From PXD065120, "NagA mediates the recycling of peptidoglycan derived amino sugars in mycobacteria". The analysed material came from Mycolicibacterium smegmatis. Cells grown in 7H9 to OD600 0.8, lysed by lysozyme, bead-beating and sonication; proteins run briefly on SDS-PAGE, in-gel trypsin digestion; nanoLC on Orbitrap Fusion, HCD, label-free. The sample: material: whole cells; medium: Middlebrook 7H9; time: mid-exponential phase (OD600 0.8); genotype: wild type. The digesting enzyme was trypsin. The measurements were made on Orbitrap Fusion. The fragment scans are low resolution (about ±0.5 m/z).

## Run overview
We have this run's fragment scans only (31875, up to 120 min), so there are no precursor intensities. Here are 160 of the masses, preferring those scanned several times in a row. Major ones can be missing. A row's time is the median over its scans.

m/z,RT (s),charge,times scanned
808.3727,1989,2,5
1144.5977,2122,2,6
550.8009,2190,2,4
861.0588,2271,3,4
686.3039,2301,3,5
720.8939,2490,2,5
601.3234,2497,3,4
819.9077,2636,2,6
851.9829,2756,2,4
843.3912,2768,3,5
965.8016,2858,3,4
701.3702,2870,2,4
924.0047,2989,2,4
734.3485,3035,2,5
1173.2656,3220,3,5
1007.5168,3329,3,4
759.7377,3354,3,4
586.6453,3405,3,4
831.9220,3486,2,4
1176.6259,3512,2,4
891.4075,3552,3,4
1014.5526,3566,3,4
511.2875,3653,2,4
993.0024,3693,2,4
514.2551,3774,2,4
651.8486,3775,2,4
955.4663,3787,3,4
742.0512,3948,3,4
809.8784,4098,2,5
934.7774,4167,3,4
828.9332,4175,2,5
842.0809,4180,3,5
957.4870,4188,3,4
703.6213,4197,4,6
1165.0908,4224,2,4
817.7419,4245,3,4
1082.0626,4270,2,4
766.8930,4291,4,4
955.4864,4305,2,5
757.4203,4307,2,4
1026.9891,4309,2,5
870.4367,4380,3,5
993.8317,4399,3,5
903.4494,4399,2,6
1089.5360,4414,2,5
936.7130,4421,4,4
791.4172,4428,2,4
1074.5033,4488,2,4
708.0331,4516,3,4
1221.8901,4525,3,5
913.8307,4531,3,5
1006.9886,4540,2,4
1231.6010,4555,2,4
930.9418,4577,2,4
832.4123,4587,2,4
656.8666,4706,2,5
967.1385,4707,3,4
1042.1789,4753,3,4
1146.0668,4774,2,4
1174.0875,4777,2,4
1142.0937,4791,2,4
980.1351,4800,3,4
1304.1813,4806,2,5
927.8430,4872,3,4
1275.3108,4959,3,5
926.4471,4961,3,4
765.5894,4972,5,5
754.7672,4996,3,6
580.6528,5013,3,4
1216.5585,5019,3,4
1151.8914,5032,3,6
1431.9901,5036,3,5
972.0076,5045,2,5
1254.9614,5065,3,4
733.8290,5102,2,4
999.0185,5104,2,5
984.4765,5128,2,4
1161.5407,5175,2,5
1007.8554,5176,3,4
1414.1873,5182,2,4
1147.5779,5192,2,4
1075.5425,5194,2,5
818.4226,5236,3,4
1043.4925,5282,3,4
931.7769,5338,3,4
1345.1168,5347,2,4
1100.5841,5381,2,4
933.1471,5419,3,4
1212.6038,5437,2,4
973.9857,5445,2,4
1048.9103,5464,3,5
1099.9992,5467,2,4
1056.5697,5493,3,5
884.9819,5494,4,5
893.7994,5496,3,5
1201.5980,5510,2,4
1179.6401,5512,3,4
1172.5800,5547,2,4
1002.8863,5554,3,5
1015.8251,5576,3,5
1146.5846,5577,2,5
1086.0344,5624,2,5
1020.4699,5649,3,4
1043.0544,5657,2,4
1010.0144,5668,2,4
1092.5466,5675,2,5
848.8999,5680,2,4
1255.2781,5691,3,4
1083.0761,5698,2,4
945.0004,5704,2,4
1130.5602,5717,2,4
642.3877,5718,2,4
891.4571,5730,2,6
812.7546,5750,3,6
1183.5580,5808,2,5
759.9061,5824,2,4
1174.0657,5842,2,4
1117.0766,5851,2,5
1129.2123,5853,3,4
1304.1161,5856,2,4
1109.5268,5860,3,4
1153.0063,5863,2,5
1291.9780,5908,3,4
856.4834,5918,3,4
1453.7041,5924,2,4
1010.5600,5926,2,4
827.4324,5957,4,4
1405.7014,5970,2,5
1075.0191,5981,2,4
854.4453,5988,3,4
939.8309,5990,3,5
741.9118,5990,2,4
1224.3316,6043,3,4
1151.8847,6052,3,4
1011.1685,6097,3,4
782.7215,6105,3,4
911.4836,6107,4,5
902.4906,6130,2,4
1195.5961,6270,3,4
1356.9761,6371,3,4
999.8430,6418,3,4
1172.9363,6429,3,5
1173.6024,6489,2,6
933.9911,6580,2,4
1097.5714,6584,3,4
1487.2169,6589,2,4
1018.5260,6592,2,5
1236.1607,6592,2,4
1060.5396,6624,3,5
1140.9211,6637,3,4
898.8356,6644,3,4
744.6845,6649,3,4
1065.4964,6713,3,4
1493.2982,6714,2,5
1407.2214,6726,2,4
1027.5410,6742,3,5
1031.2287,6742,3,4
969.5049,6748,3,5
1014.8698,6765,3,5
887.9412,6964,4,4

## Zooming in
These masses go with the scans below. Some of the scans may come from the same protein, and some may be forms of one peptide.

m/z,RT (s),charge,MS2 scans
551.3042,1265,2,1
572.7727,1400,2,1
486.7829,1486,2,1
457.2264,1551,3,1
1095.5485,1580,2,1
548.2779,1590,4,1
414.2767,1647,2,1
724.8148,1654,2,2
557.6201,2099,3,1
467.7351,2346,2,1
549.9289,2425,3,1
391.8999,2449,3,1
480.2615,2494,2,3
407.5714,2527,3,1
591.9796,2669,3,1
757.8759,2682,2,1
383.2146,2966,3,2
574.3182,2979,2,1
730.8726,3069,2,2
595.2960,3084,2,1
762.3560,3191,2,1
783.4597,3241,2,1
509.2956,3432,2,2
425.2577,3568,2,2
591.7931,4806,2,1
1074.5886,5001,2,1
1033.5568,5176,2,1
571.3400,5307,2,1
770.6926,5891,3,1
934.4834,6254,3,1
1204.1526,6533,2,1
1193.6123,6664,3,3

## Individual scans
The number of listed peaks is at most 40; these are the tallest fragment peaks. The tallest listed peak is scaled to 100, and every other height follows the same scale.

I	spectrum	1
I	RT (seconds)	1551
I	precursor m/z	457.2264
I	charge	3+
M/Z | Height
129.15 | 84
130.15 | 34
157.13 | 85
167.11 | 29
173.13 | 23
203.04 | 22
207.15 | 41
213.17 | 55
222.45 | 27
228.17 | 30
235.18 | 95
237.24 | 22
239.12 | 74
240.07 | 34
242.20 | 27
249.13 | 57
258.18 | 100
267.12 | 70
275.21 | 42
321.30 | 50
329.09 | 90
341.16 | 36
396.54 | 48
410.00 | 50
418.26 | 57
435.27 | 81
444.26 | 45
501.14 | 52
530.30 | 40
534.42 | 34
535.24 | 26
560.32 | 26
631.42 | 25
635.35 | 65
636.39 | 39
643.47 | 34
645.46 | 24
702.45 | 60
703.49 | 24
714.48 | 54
Fragment ions:
- 157.13: y1-H2O
- 435.27: y3
- 239.12: a2
- 267.12: b2
- 635.35: y5
- 501.14: b4
- 534.42: y4
Plausible peptides: {"HEFSPHTVPYR": "99%"}

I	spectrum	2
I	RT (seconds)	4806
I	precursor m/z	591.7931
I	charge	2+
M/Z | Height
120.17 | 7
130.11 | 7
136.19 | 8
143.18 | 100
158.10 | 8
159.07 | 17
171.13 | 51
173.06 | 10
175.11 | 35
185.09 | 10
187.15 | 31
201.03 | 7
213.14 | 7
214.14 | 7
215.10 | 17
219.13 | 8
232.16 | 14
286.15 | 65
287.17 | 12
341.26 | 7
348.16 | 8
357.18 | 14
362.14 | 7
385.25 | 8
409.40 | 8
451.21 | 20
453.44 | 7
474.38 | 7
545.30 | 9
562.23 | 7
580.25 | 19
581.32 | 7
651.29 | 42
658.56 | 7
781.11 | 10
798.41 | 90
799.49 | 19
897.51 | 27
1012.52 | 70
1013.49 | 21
Fragment ions:
- 143.18: a2
- 798.41: y6
- 1012.52: y8
- 286.15: b3
- 171.13: b2
- 651.29: y5
- 175.11: y1
- 897.51: y7
- 1013.49: y8 isotope
- 451.21: y3
- 799.49: y6 isotope
- 580.25: y4
- 357.18: a4
- 385.25: b4
- 158.10: y1-NH3
- 562.23: y4-H2O
- 120.17: Imm-F
- 581.32: y4 isotope
Plausible peptides: {"AVDVFAEFER": "99%"}

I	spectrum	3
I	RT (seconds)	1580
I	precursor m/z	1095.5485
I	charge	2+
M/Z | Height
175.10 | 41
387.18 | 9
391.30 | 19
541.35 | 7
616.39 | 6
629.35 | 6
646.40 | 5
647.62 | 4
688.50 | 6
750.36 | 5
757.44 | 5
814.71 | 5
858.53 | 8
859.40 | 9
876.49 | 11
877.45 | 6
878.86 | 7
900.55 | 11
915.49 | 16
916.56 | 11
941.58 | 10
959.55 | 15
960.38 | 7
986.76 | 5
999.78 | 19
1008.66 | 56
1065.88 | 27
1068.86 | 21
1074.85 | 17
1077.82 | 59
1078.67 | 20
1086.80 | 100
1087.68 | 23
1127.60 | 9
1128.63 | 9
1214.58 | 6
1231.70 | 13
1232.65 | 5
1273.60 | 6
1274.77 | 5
Fragment ions:
- 1086.80: prec-H2O^2+
- 1008.66: b18^2+ or y18-H2O^2+
- 175.10: y1
- 391.30: y3
- 1074.85: y10
- 959.55: y9
- 1231.70: b10
- 900.55: b16^2+
- 941.58: y9-H2O
- 387.18: b3
- 960.38: y9 isotope
- 616.39: b10^2+
- 1214.58: b10-NH3
- 986.76: b8-NH3
- 1232.65: b10 isotope
- 750.36: b6
Plausible peptides: {"RTEPHERPLDGTPVVDTDR": "90%"}

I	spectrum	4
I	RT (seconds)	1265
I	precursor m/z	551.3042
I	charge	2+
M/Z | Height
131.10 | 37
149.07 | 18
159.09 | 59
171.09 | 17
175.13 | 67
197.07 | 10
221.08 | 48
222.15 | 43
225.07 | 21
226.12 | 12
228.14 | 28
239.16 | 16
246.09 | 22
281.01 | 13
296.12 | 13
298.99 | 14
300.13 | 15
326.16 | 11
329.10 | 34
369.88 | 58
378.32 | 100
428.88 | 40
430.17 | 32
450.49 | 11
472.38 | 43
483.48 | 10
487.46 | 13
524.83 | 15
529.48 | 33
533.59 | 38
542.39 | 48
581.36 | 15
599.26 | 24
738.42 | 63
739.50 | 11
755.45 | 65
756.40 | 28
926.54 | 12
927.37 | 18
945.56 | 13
Fragment ions:
- 378.32: y6^2+
- 175.13: y1
- 755.45: y6
- 159.09: b2
- 542.39: prec-H2O^2+
- 472.38: y8^2+
- 428.88: y7^2+
- 131.10: a2
- 329.10: b4-H2O
- 430.17: y3
- 228.14: b3-H2O
- 756.40: y6 isotope
- 246.09: b3
- 927.37: b9
- 926.54: y8-NH3
Plausible peptides: {"SASTPVEVRR": "99%"}

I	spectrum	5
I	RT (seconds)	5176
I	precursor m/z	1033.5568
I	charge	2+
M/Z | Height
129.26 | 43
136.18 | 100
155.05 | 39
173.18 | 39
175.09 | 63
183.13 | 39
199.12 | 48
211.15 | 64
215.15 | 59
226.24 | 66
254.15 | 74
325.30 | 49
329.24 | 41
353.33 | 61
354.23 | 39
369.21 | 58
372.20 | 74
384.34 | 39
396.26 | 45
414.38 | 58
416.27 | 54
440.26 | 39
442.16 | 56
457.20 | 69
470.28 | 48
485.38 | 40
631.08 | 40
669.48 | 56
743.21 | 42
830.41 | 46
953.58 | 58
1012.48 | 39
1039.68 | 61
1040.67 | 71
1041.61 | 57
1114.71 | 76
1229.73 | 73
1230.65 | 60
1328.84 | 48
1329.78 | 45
Fragment ions:
- 1114.71: y11
- 254.15: y2-H2O
- 372.20: b5
- 1229.73: y12
- 457.20: y4
- 175.09: y1
- 1230.65: y12 isotope
- 669.48: y6
- 1328.84: y13
- 1329.78: y13 isotope
- 743.21: y15^2+
- 329.24: y3
- 485.38: b6
Plausible peptides: {"AAATGLPGVVDGGTMVVIQGPR": "90%"}

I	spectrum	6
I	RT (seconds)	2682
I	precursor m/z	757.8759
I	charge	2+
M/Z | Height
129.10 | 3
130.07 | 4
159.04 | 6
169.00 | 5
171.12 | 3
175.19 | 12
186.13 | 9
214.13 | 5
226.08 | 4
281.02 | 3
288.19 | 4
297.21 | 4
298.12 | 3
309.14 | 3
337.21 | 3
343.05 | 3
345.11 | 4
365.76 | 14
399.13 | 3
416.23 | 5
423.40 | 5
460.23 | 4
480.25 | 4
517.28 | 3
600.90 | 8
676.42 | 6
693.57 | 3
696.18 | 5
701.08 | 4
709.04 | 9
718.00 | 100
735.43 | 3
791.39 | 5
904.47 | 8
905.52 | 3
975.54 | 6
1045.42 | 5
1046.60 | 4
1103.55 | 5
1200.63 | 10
Fragment ions:
- 175.19: y1
- 1200.63: y12
- 186.13: b2
- 600.90: y12^2+
- 904.47: y8
- 676.42: y6
- 975.54: y9
- 169.00: b2-NH3
- 791.39: y7
- 1103.55: y11
- 297.21: b3-H2O
- 460.23: y4
- 288.19: y2
- 905.52: y8 isotope
Plausible peptides: {"GQEPGAALDTDTALR": "99%"}

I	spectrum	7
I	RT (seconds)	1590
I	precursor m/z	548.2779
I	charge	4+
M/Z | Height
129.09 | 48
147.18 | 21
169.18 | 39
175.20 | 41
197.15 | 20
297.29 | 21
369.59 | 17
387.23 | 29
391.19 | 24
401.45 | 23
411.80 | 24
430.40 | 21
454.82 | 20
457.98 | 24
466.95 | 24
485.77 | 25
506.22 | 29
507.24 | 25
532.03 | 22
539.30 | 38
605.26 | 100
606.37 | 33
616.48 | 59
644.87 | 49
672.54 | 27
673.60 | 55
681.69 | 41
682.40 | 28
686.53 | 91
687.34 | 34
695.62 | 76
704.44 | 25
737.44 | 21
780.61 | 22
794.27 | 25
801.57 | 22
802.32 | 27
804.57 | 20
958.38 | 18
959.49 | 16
The same neutral mass as scan 3, in a different charge state and at about the same time. The peaks in common include that scan's b3, b10^2+, y1 and y3.
Fragment ions:
- 605.26: y5
- 686.53: b12-H2O^2+
- 695.62: b12^2+
- 616.48: b10^2+
- 644.87: b11^2+
- 129.09: a1
- 175.20: y1
- 606.37: y5 isotope
- 387.23: b3
- 506.22: y4
- 704.44: y6
- 391.19: y3
- 401.45: y7^2+
- 801.57: y7
- 430.40: b11^3+
Plausible peptides: {"RTEPHERPLDGTPVVDTDR": "99%"}

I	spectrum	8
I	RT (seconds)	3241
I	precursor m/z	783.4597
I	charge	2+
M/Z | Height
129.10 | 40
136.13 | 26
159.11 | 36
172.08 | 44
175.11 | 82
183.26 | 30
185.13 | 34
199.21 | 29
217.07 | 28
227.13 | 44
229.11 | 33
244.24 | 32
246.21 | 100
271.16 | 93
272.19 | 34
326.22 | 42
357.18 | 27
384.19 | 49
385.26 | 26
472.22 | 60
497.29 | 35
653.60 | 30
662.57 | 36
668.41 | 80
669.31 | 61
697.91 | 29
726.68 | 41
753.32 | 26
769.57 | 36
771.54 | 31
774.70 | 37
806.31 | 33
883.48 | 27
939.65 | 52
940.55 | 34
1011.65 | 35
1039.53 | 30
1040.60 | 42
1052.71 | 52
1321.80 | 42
Fragment ions:
- 246.21: y2
- 271.16: b3
- 175.11: y1
- 472.22: y4
- 384.19: b4
- 172.08: b2
- 774.70: prec-H2O^2+
- 497.29: b5
- 697.91: y12^2+
- 357.18: y3-H2O
Plausible peptides: {"GNVLLITINRPEAR": "99%"}

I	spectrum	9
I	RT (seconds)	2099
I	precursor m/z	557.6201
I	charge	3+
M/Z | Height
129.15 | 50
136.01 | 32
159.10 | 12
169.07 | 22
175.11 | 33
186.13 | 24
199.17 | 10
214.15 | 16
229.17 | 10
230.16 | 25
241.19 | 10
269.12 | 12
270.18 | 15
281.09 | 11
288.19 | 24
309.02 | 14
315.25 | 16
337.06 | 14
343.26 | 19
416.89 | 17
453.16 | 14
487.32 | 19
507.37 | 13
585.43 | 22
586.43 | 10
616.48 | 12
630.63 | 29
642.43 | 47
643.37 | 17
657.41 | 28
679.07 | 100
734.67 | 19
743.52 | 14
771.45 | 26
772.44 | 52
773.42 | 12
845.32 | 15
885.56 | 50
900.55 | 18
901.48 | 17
Against scan 6, the neutral mass is about 156.10 Da heavier. Recurring here: that scan's b2 and y1. Shifted by that mass, divided by the ion's charge: that scan's y4 to 616.48 (y5 here), y12^2+ to 679.07 (y13^2+ here).
Fragment ions:
- 679.07: y13^2+
- 175.11: y1
- 630.63: y12^2+
- 186.13: b2
- 169.07: b2-NH3
- 416.89: y7^2+
- 315.25: b3
- 743.52: y14^2+
- 453.16: y13^3+
- 309.02: y5^2+
- 616.48: y5
Plausible peptides: {"GQEPGAALDTDTALRR": "90%"}

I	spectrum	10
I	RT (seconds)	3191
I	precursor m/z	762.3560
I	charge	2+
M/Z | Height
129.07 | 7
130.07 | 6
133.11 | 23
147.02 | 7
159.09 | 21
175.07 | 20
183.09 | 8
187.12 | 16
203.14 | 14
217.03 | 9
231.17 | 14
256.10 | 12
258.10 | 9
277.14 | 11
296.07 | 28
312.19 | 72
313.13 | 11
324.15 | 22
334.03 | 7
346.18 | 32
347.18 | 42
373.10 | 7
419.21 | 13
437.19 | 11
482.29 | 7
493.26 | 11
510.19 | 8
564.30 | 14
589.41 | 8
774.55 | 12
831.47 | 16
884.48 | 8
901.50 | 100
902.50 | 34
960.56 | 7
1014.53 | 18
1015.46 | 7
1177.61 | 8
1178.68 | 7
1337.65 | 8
Fragment ions:
- 346.18: b3 or y3
- 831.47: y8
- 564.30: y5 or b5
- 231.17: b2
- 203.14: a2
- 774.55: y7
- 493.26: y4
- 258.10: y2-NH3
- 147.02: y1
- 129.07: y1-H2O
Plausible peptides: {"TEDAM(ox)EGPLAFAQK": "99%"}

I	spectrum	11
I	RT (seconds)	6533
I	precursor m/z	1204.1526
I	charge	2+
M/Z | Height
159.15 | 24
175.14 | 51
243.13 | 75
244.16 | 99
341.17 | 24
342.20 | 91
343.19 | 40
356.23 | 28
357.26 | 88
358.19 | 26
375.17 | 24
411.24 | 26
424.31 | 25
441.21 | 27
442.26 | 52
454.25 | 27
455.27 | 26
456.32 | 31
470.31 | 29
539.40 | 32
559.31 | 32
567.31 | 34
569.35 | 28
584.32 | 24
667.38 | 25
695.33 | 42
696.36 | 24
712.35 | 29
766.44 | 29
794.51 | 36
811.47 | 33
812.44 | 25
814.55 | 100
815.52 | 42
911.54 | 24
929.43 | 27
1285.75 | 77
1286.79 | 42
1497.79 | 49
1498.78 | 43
Fragment ions:
- 814.55: y8
- 244.16: b2
- 357.26: b3
- 1285.75: y13
- 442.26: a4
- 175.14: y1
- 1497.79: y15
- 1498.78: y15 isotope
- 695.33: b6-NH3
- 1286.79: y13 isotope
- 815.52: y8 isotope
- 794.51: b7-NH3
- 567.31: b5-NH3
- 811.47: b7
- 559.31: y5
- 712.35: b6
- 470.31: b4
- 929.43: y9
- 696.36: b6-NH3 isotope
- 375.17: y3
- 584.32: b5
- 911.54: y9-H2O
Plausible peptides: {"WGLINQVVPDGTVVDAALALAER": "99%"}

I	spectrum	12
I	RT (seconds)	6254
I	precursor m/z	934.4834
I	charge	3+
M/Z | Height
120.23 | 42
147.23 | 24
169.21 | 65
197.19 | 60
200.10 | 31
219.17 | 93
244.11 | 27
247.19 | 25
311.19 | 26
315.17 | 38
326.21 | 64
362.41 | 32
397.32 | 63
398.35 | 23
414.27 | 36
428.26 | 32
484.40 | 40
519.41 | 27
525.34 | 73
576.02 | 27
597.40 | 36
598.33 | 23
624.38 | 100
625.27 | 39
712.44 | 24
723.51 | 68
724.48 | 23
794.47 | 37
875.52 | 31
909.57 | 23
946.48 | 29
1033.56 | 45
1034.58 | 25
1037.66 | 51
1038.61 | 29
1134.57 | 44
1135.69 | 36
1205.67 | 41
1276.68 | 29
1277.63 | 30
Fragment ions:
- 219.17: a2
- 326.21: b3-H2O
- 1033.56: y9
- 1134.57: y10
- 120.23: Imm-F
- 1205.67: y11
- 484.40: y4
- 597.40: y5
- 1135.69: y10 isotope
- 875.52: y7
- 1276.68: y12
- 946.48: y8
- 247.19: b2
- 1034.58: y9 isotope
- 147.23: y1
- 712.44: y6
Plausible peptides: {"FVPVEAQVVADQIEAATSAYDLHTVK": "90%"}

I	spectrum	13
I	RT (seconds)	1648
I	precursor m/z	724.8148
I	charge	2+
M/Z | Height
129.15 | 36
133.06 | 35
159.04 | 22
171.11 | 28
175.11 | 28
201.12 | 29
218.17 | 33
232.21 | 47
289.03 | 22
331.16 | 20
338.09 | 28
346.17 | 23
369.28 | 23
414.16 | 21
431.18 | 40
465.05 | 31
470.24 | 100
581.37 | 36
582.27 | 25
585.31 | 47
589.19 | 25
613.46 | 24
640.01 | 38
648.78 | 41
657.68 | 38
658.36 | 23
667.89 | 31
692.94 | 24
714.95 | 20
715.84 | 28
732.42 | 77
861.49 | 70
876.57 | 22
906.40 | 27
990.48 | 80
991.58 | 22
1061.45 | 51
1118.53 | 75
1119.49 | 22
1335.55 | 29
Fragment ions:
- 470.24: y4
- 990.48: y8
- 732.42: y6
- 1118.53: y10
- 861.49: y7
- 1061.45: y9
- 585.31: y5
- 232.21: y2
- 431.18: y7^2+ or a5
- 640.01: y11^2+
- 1335.55: y12
- 715.84: prec-H2O^2+
- 171.11: b2
- 175.11: y1
- 369.28: y3
- 1119.49: y10 isotope
- 991.58: y8 isotope
- 331.16: b3
Plausible peptides: {"IGC(cam)GAEEFDTHGR": "99%"}

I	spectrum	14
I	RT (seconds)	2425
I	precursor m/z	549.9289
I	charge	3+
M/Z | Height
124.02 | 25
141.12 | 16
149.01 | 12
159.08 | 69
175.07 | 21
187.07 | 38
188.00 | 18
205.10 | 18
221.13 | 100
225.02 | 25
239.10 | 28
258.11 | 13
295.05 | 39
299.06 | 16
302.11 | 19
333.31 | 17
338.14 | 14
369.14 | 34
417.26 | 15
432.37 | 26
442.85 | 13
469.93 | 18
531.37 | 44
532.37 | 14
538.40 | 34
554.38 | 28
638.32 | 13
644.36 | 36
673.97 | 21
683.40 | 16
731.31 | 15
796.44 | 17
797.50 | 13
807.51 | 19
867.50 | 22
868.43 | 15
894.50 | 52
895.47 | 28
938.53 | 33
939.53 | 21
Fragment ions:
- 159.08: a2
- 187.07: b2
- 538.40: y9^2+
- 938.53: y8
- 554.38: y4
- 867.50: y7
- 939.53: y8 isotope
- 175.07: y1
- 673.97: y12^2+
- 302.11: b3
- 469.93: y8^2+
- 796.44: y6
- 683.40: y5
- 417.26: y3
- 868.43: y7 isotope
- 731.31: y13^2+
- 638.32: y11^2+
Plausible peptides: {"DADAAEHAAIEHLER": "99%"}

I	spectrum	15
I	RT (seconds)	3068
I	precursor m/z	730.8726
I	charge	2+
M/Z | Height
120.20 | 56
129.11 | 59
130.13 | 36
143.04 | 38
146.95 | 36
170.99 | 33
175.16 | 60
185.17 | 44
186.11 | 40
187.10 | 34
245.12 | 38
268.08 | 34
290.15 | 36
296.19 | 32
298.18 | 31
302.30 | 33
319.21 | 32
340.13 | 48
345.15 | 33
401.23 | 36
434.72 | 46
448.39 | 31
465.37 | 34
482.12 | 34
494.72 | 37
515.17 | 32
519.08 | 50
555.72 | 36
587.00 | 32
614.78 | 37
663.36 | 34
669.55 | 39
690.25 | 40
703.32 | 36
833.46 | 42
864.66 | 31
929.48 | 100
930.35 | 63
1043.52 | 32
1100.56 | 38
Fragment ions:
- 929.48: y9
- 930.35: y9 isotope
- 129.11: y1-H2O
- 120.20: Imm-F
- 1100.56: y11
- 143.04: b2
- 290.15: b3
- 703.32: y7
- 146.95: y1
- 465.37: y9^2+
- 1043.52: y10
- 319.21: y3
- 515.17: b6-NH3
Plausible peptides: {"AAFAGNPEALAETAK": "99%"}

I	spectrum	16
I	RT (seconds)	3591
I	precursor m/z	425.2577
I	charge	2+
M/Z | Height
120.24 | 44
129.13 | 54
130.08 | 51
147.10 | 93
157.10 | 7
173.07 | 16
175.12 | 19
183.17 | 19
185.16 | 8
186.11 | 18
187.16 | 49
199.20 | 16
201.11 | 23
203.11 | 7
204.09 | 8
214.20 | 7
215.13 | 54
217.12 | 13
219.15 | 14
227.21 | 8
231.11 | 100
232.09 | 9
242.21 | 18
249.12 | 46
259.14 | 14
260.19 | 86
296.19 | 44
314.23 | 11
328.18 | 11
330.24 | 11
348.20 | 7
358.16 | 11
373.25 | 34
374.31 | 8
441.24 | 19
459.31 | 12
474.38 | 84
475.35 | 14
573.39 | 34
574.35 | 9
Fragment ions:
- 147.10: y1
- 260.19: y2
- 474.38: y4
- 129.13: y1-H2O
- 249.12: a2
- 120.24: Imm-F
- 373.25: y3
- 573.39: y5
- 242.21: y2-H2O
- 475.35: y4 isotope
- 259.14: b2-H2O
- 459.31: b4-H2O
- 358.16: b3-H2O
- 574.35: y5 isotope
- 374.31: y3 isotope
- 348.20: a3
Plausible peptides: {"EFVTLLK": "99%"}

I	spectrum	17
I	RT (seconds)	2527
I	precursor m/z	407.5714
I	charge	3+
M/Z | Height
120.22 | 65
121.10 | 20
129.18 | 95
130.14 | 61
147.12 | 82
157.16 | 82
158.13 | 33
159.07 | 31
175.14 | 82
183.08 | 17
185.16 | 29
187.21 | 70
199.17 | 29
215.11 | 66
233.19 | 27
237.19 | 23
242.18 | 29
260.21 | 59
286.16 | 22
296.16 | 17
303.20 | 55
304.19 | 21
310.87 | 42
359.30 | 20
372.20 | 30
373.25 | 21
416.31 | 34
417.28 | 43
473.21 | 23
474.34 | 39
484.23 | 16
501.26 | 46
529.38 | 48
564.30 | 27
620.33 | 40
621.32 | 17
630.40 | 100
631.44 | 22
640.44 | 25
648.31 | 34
Compared with scan 16, this peptide measures about 371.19 Da heavier. The peaks in common include scan 16's y1, y2, y3 and y4.
Fragment ions:
- 147.12: y1
- 120.22: Imm-F
- 260.21: y2
- 501.26: b4
- 474.34: y4
- 648.31: b5
- 372.20: b3
- 199.17: b2-NH3
- 242.18: y2-H2O
- 373.25: y3
- 484.23: b4-NH3
Plausible peptides: {"TNREFVTLLK": "99%"}

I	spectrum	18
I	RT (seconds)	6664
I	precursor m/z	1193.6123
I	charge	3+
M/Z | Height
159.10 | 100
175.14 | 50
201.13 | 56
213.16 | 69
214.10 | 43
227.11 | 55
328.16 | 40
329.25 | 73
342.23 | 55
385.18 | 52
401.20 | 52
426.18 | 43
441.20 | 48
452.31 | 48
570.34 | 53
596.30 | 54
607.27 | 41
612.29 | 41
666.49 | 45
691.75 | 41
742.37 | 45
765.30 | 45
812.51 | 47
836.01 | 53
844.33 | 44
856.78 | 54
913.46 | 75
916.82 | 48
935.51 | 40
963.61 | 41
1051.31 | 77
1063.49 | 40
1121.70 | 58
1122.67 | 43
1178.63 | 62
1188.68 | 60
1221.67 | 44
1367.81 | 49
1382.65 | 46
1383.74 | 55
Fragment ions:
- 159.10: a2
- 1121.70: y21^2+
- 175.14: y1
- 765.30: y7
- 742.37: b7
Plausible peptides: {"VSELTPDTRPQLVLFDLDGTLTDSAEGIVSSFR": "60%"}

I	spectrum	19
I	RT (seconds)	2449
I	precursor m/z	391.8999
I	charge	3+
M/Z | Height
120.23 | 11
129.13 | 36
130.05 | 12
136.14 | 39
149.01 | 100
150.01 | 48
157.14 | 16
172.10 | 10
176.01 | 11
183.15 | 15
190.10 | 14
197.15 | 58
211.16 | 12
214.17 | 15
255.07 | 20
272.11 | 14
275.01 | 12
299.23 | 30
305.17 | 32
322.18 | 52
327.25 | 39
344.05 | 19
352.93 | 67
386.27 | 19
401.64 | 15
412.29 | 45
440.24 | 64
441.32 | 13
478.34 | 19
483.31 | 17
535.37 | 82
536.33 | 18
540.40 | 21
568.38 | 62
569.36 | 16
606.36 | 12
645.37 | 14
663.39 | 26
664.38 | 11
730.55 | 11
Fragment ions:
- 535.37: y5
- 440.24: b4
- 568.38: b6
- 197.15: b2-NH3
- 322.18: y2
- 327.25: b3
- 129.13: a1
- 305.17: y2-NH3
- 299.23: a3
- 663.39: y7
- 386.27: prec-H2O^3+
- 478.34: y4
- 536.33: y5 isotope
- 157.14: y1-H2O
- 569.36: b6 isotope
- 214.17: b2
- 441.32: b4 isotope
- 606.36: y6
- 211.16: y3^2+
- 664.38: y7 isotope
- 120.23: Imm-F
Plausible peptides: {"RGLIAGAGGVFR": "99%"}

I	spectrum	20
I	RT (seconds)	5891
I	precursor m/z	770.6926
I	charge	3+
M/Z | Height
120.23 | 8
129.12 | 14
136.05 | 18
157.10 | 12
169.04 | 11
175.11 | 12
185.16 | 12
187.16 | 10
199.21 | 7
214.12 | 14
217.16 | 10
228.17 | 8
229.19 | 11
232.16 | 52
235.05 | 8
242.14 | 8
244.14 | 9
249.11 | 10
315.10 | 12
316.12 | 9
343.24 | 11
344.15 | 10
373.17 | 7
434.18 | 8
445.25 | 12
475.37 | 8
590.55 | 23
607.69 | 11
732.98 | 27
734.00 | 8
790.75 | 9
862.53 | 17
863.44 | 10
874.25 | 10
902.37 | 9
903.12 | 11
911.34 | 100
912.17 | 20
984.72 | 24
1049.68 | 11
Fragment ions:
- 911.34: y17^2+
- 232.16: y2
- 732.98: y13^2+ or y20^3+
- 984.72: y18^2+
- 590.55: y10^2+
- 862.53: y16^2+
- 214.12: b3
- 157.10: y1-H2O
- 175.11: y1
- 343.24: b4
- 790.75: y14^2+
- 434.18: y4
- 120.23: Imm-F
Plausible peptides: {"GGVEFPGSDAVDVLFDRDSDGR": "90%"}

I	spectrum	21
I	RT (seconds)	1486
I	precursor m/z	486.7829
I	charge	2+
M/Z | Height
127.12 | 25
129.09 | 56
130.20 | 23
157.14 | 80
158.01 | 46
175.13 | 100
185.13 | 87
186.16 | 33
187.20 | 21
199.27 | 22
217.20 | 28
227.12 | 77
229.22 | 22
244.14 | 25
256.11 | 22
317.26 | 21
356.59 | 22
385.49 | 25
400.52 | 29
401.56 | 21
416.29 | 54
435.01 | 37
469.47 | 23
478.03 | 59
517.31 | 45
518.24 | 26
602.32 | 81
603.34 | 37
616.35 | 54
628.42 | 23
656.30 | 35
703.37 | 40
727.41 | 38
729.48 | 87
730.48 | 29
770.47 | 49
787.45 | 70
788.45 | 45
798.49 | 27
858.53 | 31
Fragment ions:
- 175.13: y1
- 729.48: y7
- 157.14: y1-H2O
- 227.12: b2-NH3
- 478.03: prec-H2O^2+
- 616.35: y6
- 727.41: b7
- 656.30: b6
- 730.48: y7 isotope
- 798.49: b8
- 244.14: b2
- 628.42: a6
- 229.22: y2-NH3
- 317.26: y3
Plausible peptides: {"SRLEGLAAR": "99%"}

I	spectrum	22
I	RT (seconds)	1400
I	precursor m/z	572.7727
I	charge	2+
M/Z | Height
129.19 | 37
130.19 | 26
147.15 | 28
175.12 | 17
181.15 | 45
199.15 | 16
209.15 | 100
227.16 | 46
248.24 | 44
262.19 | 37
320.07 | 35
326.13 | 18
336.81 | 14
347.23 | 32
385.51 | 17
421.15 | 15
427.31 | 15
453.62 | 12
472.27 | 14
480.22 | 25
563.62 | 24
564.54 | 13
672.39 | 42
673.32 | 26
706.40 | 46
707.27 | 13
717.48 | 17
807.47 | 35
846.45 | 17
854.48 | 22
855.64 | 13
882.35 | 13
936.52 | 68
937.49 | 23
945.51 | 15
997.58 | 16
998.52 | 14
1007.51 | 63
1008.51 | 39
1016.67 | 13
Fragment ions:
- 209.15: b2
- 936.52: y8
- 1007.51: y9
- 706.40: y6
- 181.15: a2
- 1008.51: y9 isotope
- 807.47: y7
- 480.22: y4
- 563.62: prec-H2O^2+
- 937.49: y8 isotope
- 175.12: y1
- 421.15: b4-H2O
- 707.27: y6 isotope
Plausible peptides: {"HAETPEFTGR": "99%"}

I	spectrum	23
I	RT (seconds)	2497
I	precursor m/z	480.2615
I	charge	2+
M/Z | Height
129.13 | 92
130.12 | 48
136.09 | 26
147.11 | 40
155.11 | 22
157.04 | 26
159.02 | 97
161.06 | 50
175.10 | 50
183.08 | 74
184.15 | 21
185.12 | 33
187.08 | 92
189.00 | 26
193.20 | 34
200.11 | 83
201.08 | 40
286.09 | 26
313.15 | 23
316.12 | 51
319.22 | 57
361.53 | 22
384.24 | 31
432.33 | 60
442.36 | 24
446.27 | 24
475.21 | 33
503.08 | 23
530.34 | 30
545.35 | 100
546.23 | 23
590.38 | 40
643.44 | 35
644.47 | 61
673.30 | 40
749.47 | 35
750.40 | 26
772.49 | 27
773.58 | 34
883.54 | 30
Fragment ions:
- 545.35: y5
- 159.02: a2
- 187.08: b2
- 644.47: y6
- 432.33: y4
- 319.22: y3
- 316.12: b3
- 175.10: y1
- 773.58: y7
- 157.04: y1-H2O
- 546.23: y5 isotope
Plausible peptides: {"DAEVLISGR": "90%"}

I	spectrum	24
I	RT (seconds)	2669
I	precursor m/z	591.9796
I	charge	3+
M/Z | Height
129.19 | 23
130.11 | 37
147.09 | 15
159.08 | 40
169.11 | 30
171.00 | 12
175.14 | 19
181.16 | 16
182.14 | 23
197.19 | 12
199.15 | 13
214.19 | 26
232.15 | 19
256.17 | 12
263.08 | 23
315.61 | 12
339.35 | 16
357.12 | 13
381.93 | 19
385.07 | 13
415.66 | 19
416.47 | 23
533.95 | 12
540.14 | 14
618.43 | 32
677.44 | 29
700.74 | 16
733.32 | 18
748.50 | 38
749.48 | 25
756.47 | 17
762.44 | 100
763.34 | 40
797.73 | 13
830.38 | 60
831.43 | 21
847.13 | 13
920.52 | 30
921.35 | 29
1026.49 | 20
Fragment ions:
- 830.38: y8
- 748.50: b8
- 618.43: y6
- 677.44: b7
- 831.43: y8 isotope
- 1026.49: y10
- 415.66: y8^2+
- 175.14: y1
- 733.32: y7
- 181.16: a2
- 339.35: b7^2+
Plausible peptides: {"HALQAVGAPVPDGDLASR": "90%"}

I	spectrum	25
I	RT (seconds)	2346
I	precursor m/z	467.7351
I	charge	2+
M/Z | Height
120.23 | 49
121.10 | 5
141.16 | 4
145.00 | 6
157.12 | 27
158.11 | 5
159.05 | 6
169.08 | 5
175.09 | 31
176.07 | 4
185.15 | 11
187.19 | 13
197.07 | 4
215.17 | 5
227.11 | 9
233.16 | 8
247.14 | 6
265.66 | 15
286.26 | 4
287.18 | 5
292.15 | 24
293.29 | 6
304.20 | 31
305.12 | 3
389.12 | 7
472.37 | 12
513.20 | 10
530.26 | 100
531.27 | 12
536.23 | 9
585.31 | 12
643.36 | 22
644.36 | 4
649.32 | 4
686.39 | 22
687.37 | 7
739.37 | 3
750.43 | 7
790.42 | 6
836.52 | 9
Fragment ions:
- 530.26: y4
- 120.23: Imm-F
- 175.09: y1
- 304.20: y2
- 157.12: y1-H2O
- 292.15: b3
- 643.36: y5
- 265.66: y4^2+
- 531.27: y4 isotope
- 513.20: y4-NH3
- 790.42: y6
- 145.00: b2
- 287.18: y2-NH3
- 644.36: y5 isotope
Plausible peptides: {"SGFLPEER": "99%"}

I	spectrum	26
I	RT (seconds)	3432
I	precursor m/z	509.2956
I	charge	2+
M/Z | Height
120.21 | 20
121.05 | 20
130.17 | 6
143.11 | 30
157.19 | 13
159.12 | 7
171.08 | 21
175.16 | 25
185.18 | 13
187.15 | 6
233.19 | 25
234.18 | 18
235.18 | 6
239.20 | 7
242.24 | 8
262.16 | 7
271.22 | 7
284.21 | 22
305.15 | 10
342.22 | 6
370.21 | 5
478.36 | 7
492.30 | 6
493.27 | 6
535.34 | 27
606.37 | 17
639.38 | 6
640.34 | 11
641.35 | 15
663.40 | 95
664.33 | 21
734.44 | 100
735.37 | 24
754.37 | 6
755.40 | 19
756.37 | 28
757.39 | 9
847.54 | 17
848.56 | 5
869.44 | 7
Against scan 19, the neutral mass is about 156.10 Da lighter. The peaks in common include scan 19's y4, y5, y6 and y7. Shifted by that mass: scan 19's b3 to 171.08 (b2 here), b4 to 284.21 (b3 here).
Fragment ions:
- 734.44: y8
- 663.40: y7
- 143.11: a2
- 535.34: y5
- 175.16: y1
- 735.37: y8 isotope
- 284.21: b3
- 664.33: y7 isotope
- 171.08: b2
- 120.21: Imm-F
- 847.54: y9
- 606.37: y6
- 157.19: y1-H2O
- 305.15: y2-NH3
- 478.36: y4
- 848.56: y9 isotope
Plausible peptides: {"GLIAGAGGVFR": "99%"}

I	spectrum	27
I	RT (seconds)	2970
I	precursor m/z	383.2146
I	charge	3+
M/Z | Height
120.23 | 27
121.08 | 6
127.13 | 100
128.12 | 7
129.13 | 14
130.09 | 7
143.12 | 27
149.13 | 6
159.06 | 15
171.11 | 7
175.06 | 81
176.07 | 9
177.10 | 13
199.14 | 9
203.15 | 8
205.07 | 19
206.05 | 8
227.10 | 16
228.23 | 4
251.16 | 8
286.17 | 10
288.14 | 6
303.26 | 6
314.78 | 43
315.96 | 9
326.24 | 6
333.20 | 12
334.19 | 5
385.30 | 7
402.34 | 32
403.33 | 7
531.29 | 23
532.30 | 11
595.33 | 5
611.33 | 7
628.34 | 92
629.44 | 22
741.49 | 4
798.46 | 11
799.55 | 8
Fragment ions:
- 628.34: y5
- 175.06: y1
- 314.78: y5^2+
- 402.34: y3
- 531.29: y4
- 629.44: y5 isotope
- 798.46: y7
- 286.17: y2-NH3
- 203.15: b2
- 385.30: y3-NH3
- 403.33: y3 isotope
- 611.33: y5-NH3
- 303.26: y2
- 741.49: y6
Plausible peptides: {"AMFGLPEVKR": "99%"}

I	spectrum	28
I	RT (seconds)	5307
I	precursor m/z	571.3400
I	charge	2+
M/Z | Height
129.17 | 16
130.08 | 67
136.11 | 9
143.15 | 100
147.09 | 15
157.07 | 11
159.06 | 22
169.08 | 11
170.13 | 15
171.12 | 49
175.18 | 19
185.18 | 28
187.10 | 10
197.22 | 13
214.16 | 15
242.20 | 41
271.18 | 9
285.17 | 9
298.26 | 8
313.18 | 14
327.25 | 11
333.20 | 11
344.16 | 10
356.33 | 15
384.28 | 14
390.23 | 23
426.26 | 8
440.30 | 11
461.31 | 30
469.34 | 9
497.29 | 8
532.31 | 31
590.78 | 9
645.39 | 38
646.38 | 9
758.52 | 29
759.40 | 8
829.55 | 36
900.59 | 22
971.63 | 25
Fragment ions:
- 143.15: a2
- 130.08: y1-NH3
- 171.12: b2
- 242.20: b3
- 645.39: y6
- 829.55: y8
- 532.31: y5
- 461.31: y4
- 758.52: y7
- 971.63: y10
- 390.23: y3
- 159.06: Imm-W
- 900.59: y9
- 129.17: y1-H2O
- 356.33: a5
- 147.09: y1
- 214.16: a3
- 313.18: b4
- 384.28: b5
- 333.20: y2
- 646.38: y6 isotope
- 285.17: a4
- 469.34: a6
- 497.29: b6
- 759.40: y7 isotope
Plausible peptides: {"GIAAALLAAGWK": "99%"}

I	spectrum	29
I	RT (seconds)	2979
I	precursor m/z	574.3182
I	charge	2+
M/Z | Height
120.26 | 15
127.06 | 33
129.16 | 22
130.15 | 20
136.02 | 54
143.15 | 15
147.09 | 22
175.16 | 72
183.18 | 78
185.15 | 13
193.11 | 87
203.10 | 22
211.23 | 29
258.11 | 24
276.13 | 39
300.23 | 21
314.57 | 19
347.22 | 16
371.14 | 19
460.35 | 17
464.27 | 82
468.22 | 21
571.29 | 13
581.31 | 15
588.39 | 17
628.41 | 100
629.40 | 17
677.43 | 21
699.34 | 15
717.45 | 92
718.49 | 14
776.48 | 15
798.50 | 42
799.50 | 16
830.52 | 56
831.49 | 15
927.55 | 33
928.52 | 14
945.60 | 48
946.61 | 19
The same neutral mass as scan 27, at another charge and at about the same time. The peaks in common include scan 27's b2, y5 and y7.
Fragment ions:
- 628.41: y5
- 175.16: y1 or a2
- 945.60: y8
- 798.50: y7
- 203.10: b2
- 946.61: y8 isotope
- 629.40: y5 isotope
- 799.50: y7 isotope
- 185.15: b2-H2O
Plausible peptides: {"AMFGLPEVKR": "99%"}

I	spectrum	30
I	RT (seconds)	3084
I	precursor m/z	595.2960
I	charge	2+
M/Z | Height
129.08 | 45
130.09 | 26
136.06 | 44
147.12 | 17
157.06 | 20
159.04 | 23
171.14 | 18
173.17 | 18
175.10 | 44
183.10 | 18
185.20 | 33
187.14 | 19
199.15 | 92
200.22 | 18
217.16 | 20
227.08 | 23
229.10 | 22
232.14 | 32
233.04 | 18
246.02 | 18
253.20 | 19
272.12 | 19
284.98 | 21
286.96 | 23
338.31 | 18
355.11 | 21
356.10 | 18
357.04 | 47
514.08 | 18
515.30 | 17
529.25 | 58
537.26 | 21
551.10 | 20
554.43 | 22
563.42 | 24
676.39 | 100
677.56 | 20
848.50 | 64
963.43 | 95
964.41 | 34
Fragment ions:
- 676.39: y6
- 963.43: y9
- 199.15: a2
- 848.50: y8
- 529.25: y5
- 175.10: y1
- 964.41: y9 isotope
- 232.14: y2
- 227.08: b2
- 677.56: y6 isotope
- 157.06: y1-H2O
Plausible peptides: {"ILDGDFPAEGR": "99%"}

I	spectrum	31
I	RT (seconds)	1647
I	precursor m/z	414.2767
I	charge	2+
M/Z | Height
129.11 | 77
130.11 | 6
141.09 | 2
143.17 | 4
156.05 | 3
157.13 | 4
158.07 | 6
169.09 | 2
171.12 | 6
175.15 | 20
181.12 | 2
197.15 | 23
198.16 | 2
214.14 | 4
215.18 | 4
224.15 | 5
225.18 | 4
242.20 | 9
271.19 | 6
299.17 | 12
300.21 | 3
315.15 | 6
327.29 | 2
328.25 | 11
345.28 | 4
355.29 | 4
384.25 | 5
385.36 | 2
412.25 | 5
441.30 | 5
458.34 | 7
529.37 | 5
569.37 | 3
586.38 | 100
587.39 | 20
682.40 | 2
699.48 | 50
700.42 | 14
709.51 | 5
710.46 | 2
Fragment ions:
- 586.38: y6
- 699.48: y7
- 587.39: y6 isotope
- 175.15: y1
- 700.42: y7 isotope
- 299.17: b3
- 328.25: y3-NH3
- 242.20: b2
- 458.34: y4
- 158.07: y1-NH3
- 529.37: y5
- 441.30: y4-NH3
- 224.15: b2-H2O
- 214.14: a2
- 345.28: y3
- 157.13: y1-H2O
- 569.37: y6-NH3
- 682.40: y7-NH3
Plausible peptides: {"KIGAIGIR": "99%"}

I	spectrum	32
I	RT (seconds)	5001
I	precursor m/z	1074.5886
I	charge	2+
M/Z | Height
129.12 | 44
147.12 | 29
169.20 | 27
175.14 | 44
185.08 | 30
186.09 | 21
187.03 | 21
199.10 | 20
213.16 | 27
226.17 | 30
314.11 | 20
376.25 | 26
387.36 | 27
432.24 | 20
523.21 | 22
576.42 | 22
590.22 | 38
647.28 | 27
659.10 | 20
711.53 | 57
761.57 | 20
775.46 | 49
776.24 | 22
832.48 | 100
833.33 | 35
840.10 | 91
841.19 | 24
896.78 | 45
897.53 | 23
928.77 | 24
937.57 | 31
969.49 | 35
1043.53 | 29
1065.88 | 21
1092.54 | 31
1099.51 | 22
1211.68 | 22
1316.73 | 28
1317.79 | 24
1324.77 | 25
Fragment ions:
- 832.48: y8
- 711.53: b8
- 129.12: y1-H2O
- 969.49: y9
- 833.33: y8 isotope
- 937.57: b10
- 147.12: y1
- 1316.73: b13
- 376.25: y4
- 1324.77: y12
- 1317.79: b13 isotope
- 1211.68: y11
- 187.03: y2-NH3
- 1065.88: prec-H2O^2+
- 659.10: b13^2+
Plausible peptides: {"VAGGPDTLLLLEHPPVYTAGK": "90%"}

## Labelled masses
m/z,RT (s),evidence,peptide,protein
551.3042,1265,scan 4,SASTPVEVRR,lipB
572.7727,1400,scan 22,HAETPEFTGR,Short-chain dehydrogenase/reductase SDR (I7G9W8)
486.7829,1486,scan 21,SRLEGLAAR,GntR family transcriptional regulator (I7FFX7)
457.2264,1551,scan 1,HEFSPHTVPYR,mtnP
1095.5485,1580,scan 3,RTEPHERPLDGTPVVDTDR,lipB
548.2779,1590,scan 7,RTEPHERPLDGTPVVDTDR,lipB
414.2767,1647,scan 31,KIGAIGIR,lipB
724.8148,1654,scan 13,IGC(cam)GAEEFDTHGR,Exodeoxyribonuclease III Xth (I7G647)
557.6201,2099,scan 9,GQEPGAALDTDTALRR,pyridoxal kinase (A0QPP0)
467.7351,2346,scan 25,SGFLPEER,Exodeoxyribonuclease III Xth (I7G647)
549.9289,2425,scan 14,DADAAEHAAIEHLER,GntR family transcriptional regulator (I7FFX7)
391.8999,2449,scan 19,RGLIAGAGGVFR,Probable enoyl-CoA hydratase EchA17 (I7G713)
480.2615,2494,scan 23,DAEVLISGR,2-nitropropane dioxygenase NPD (I7G701)
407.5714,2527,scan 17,TNREFVTLLK,Probable enoyl-CoA hydratase EchA17 (I7G713)
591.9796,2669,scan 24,HALQAVGAPVPDGDLASR,Tyrosine-protein kinase PtkA (A0R097)
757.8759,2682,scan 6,GQEPGAALDTDTALR,pyridoxal kinase (A0QPP0)
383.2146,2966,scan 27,AMFGLPEVKR,Probable enoyl-CoA hydratase EchA17 (I7G713)
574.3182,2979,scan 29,AMFGLPEVKR,Probable enoyl-CoA hydratase EchA17 (I7G713)
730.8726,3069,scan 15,AAFAGNPEALAETAK,Short-chain dehydrogenase/reductase SDR (I7G9W8)
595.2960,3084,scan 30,ILDGDFPAEGR,GntR family transcriptional regulator (I7FFX7)
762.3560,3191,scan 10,TEDAM(ox)EGPLAFAQK,Probable enoyl-CoA hydratase EchA17 (I7G713)
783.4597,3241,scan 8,GNVLLITINRPEAR,Probable enoyl-CoA hydratase EchA17 (I7G713)
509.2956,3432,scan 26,GLIAGAGGVFR,Probable enoyl-CoA hydratase EchA17 (I7G713)
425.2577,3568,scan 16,EFVTLLK,Probable enoyl-CoA hydratase EchA17 (I7G713)
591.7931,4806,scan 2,AVDVFAEFER,mtnP
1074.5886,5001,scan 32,VAGGPDTLLLLEHPPVYTAGK,lipB
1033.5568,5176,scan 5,AAATGLPGVVDGGTMVVIQGPR,mtnP
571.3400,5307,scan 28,GIAAALLAAGWK,Short-chain dehydrogenase/reductase SDR (I7G9W8)
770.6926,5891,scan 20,GGVEFPGSDAVDVLFDRDSDGR,pyridoxal kinase (A0QPP0)
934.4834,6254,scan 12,FVPVEAQVVADQIEAATSAYDLHTVK,pyridoxal kinase (A0QPP0)
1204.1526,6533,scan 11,WGLINQVVPDGTVVDAALALAER,Probable enoyl-CoA hydratase EchA17 (I7G713)
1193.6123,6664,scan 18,VSELTPDTRPQLVLFDLDGTLTDSAEGIVSSFR (uncertain),"Tyrosine-protein kinase PtkA (A0R097), if the peptide is right"

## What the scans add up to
- Scans 1, 2 and 5: 3 peptides of S-methyl-5'-thioadenosine phosphorylase (mtnP, A0QR54). These scans cover residues 55-65, 134-155 and 212-221 of its 259 residues.
- Scans 3, 4, 7, 31 and 32: 4 peptides of Octanoyltransferase (lipB, A0R074). These scans cover residues 6-15, 36-75 and 144-151 of its 228 residues.
- Scans 6, 9, 12 and 20: 4 peptides of pyridoxal kinase (MSMEG_0464, A0QPP0). These scans cover residues 53-78, 113-128 and 178-199 of its 268 residues.
- Scans 8, 10, 11, 16, 17, 19, 26, 27 and 29: 8 peptides of Probable enoyl-CoA hydratase EchA17 (MSMEI_5063, I7G713). These scans cover residues 29-42, 144-164, 192-214 and 248-271 of its 279 residues.
- Scans 13 and 25: 2 peptides of Exodeoxyribonuclease III Xth (MSMEI_1617, I7G647). These scans cover residues 95-107 and 182-189 of its 273 residues.
- Scans 14, 21 and 30: 3 peptides of GntR family transcriptional regulator (MSMEI_3867, I7FFX7). These scans cover residues 24-34, 89-97 and 192-206 of its 290 residues.
- Scans 15, 22 and 28: 3 peptides of Short-chain dehydrogenase/reductase SDR (MSMEI_2850, I7G9W8). These scans cover residues 18-29 and 185-209 of its 266 residues.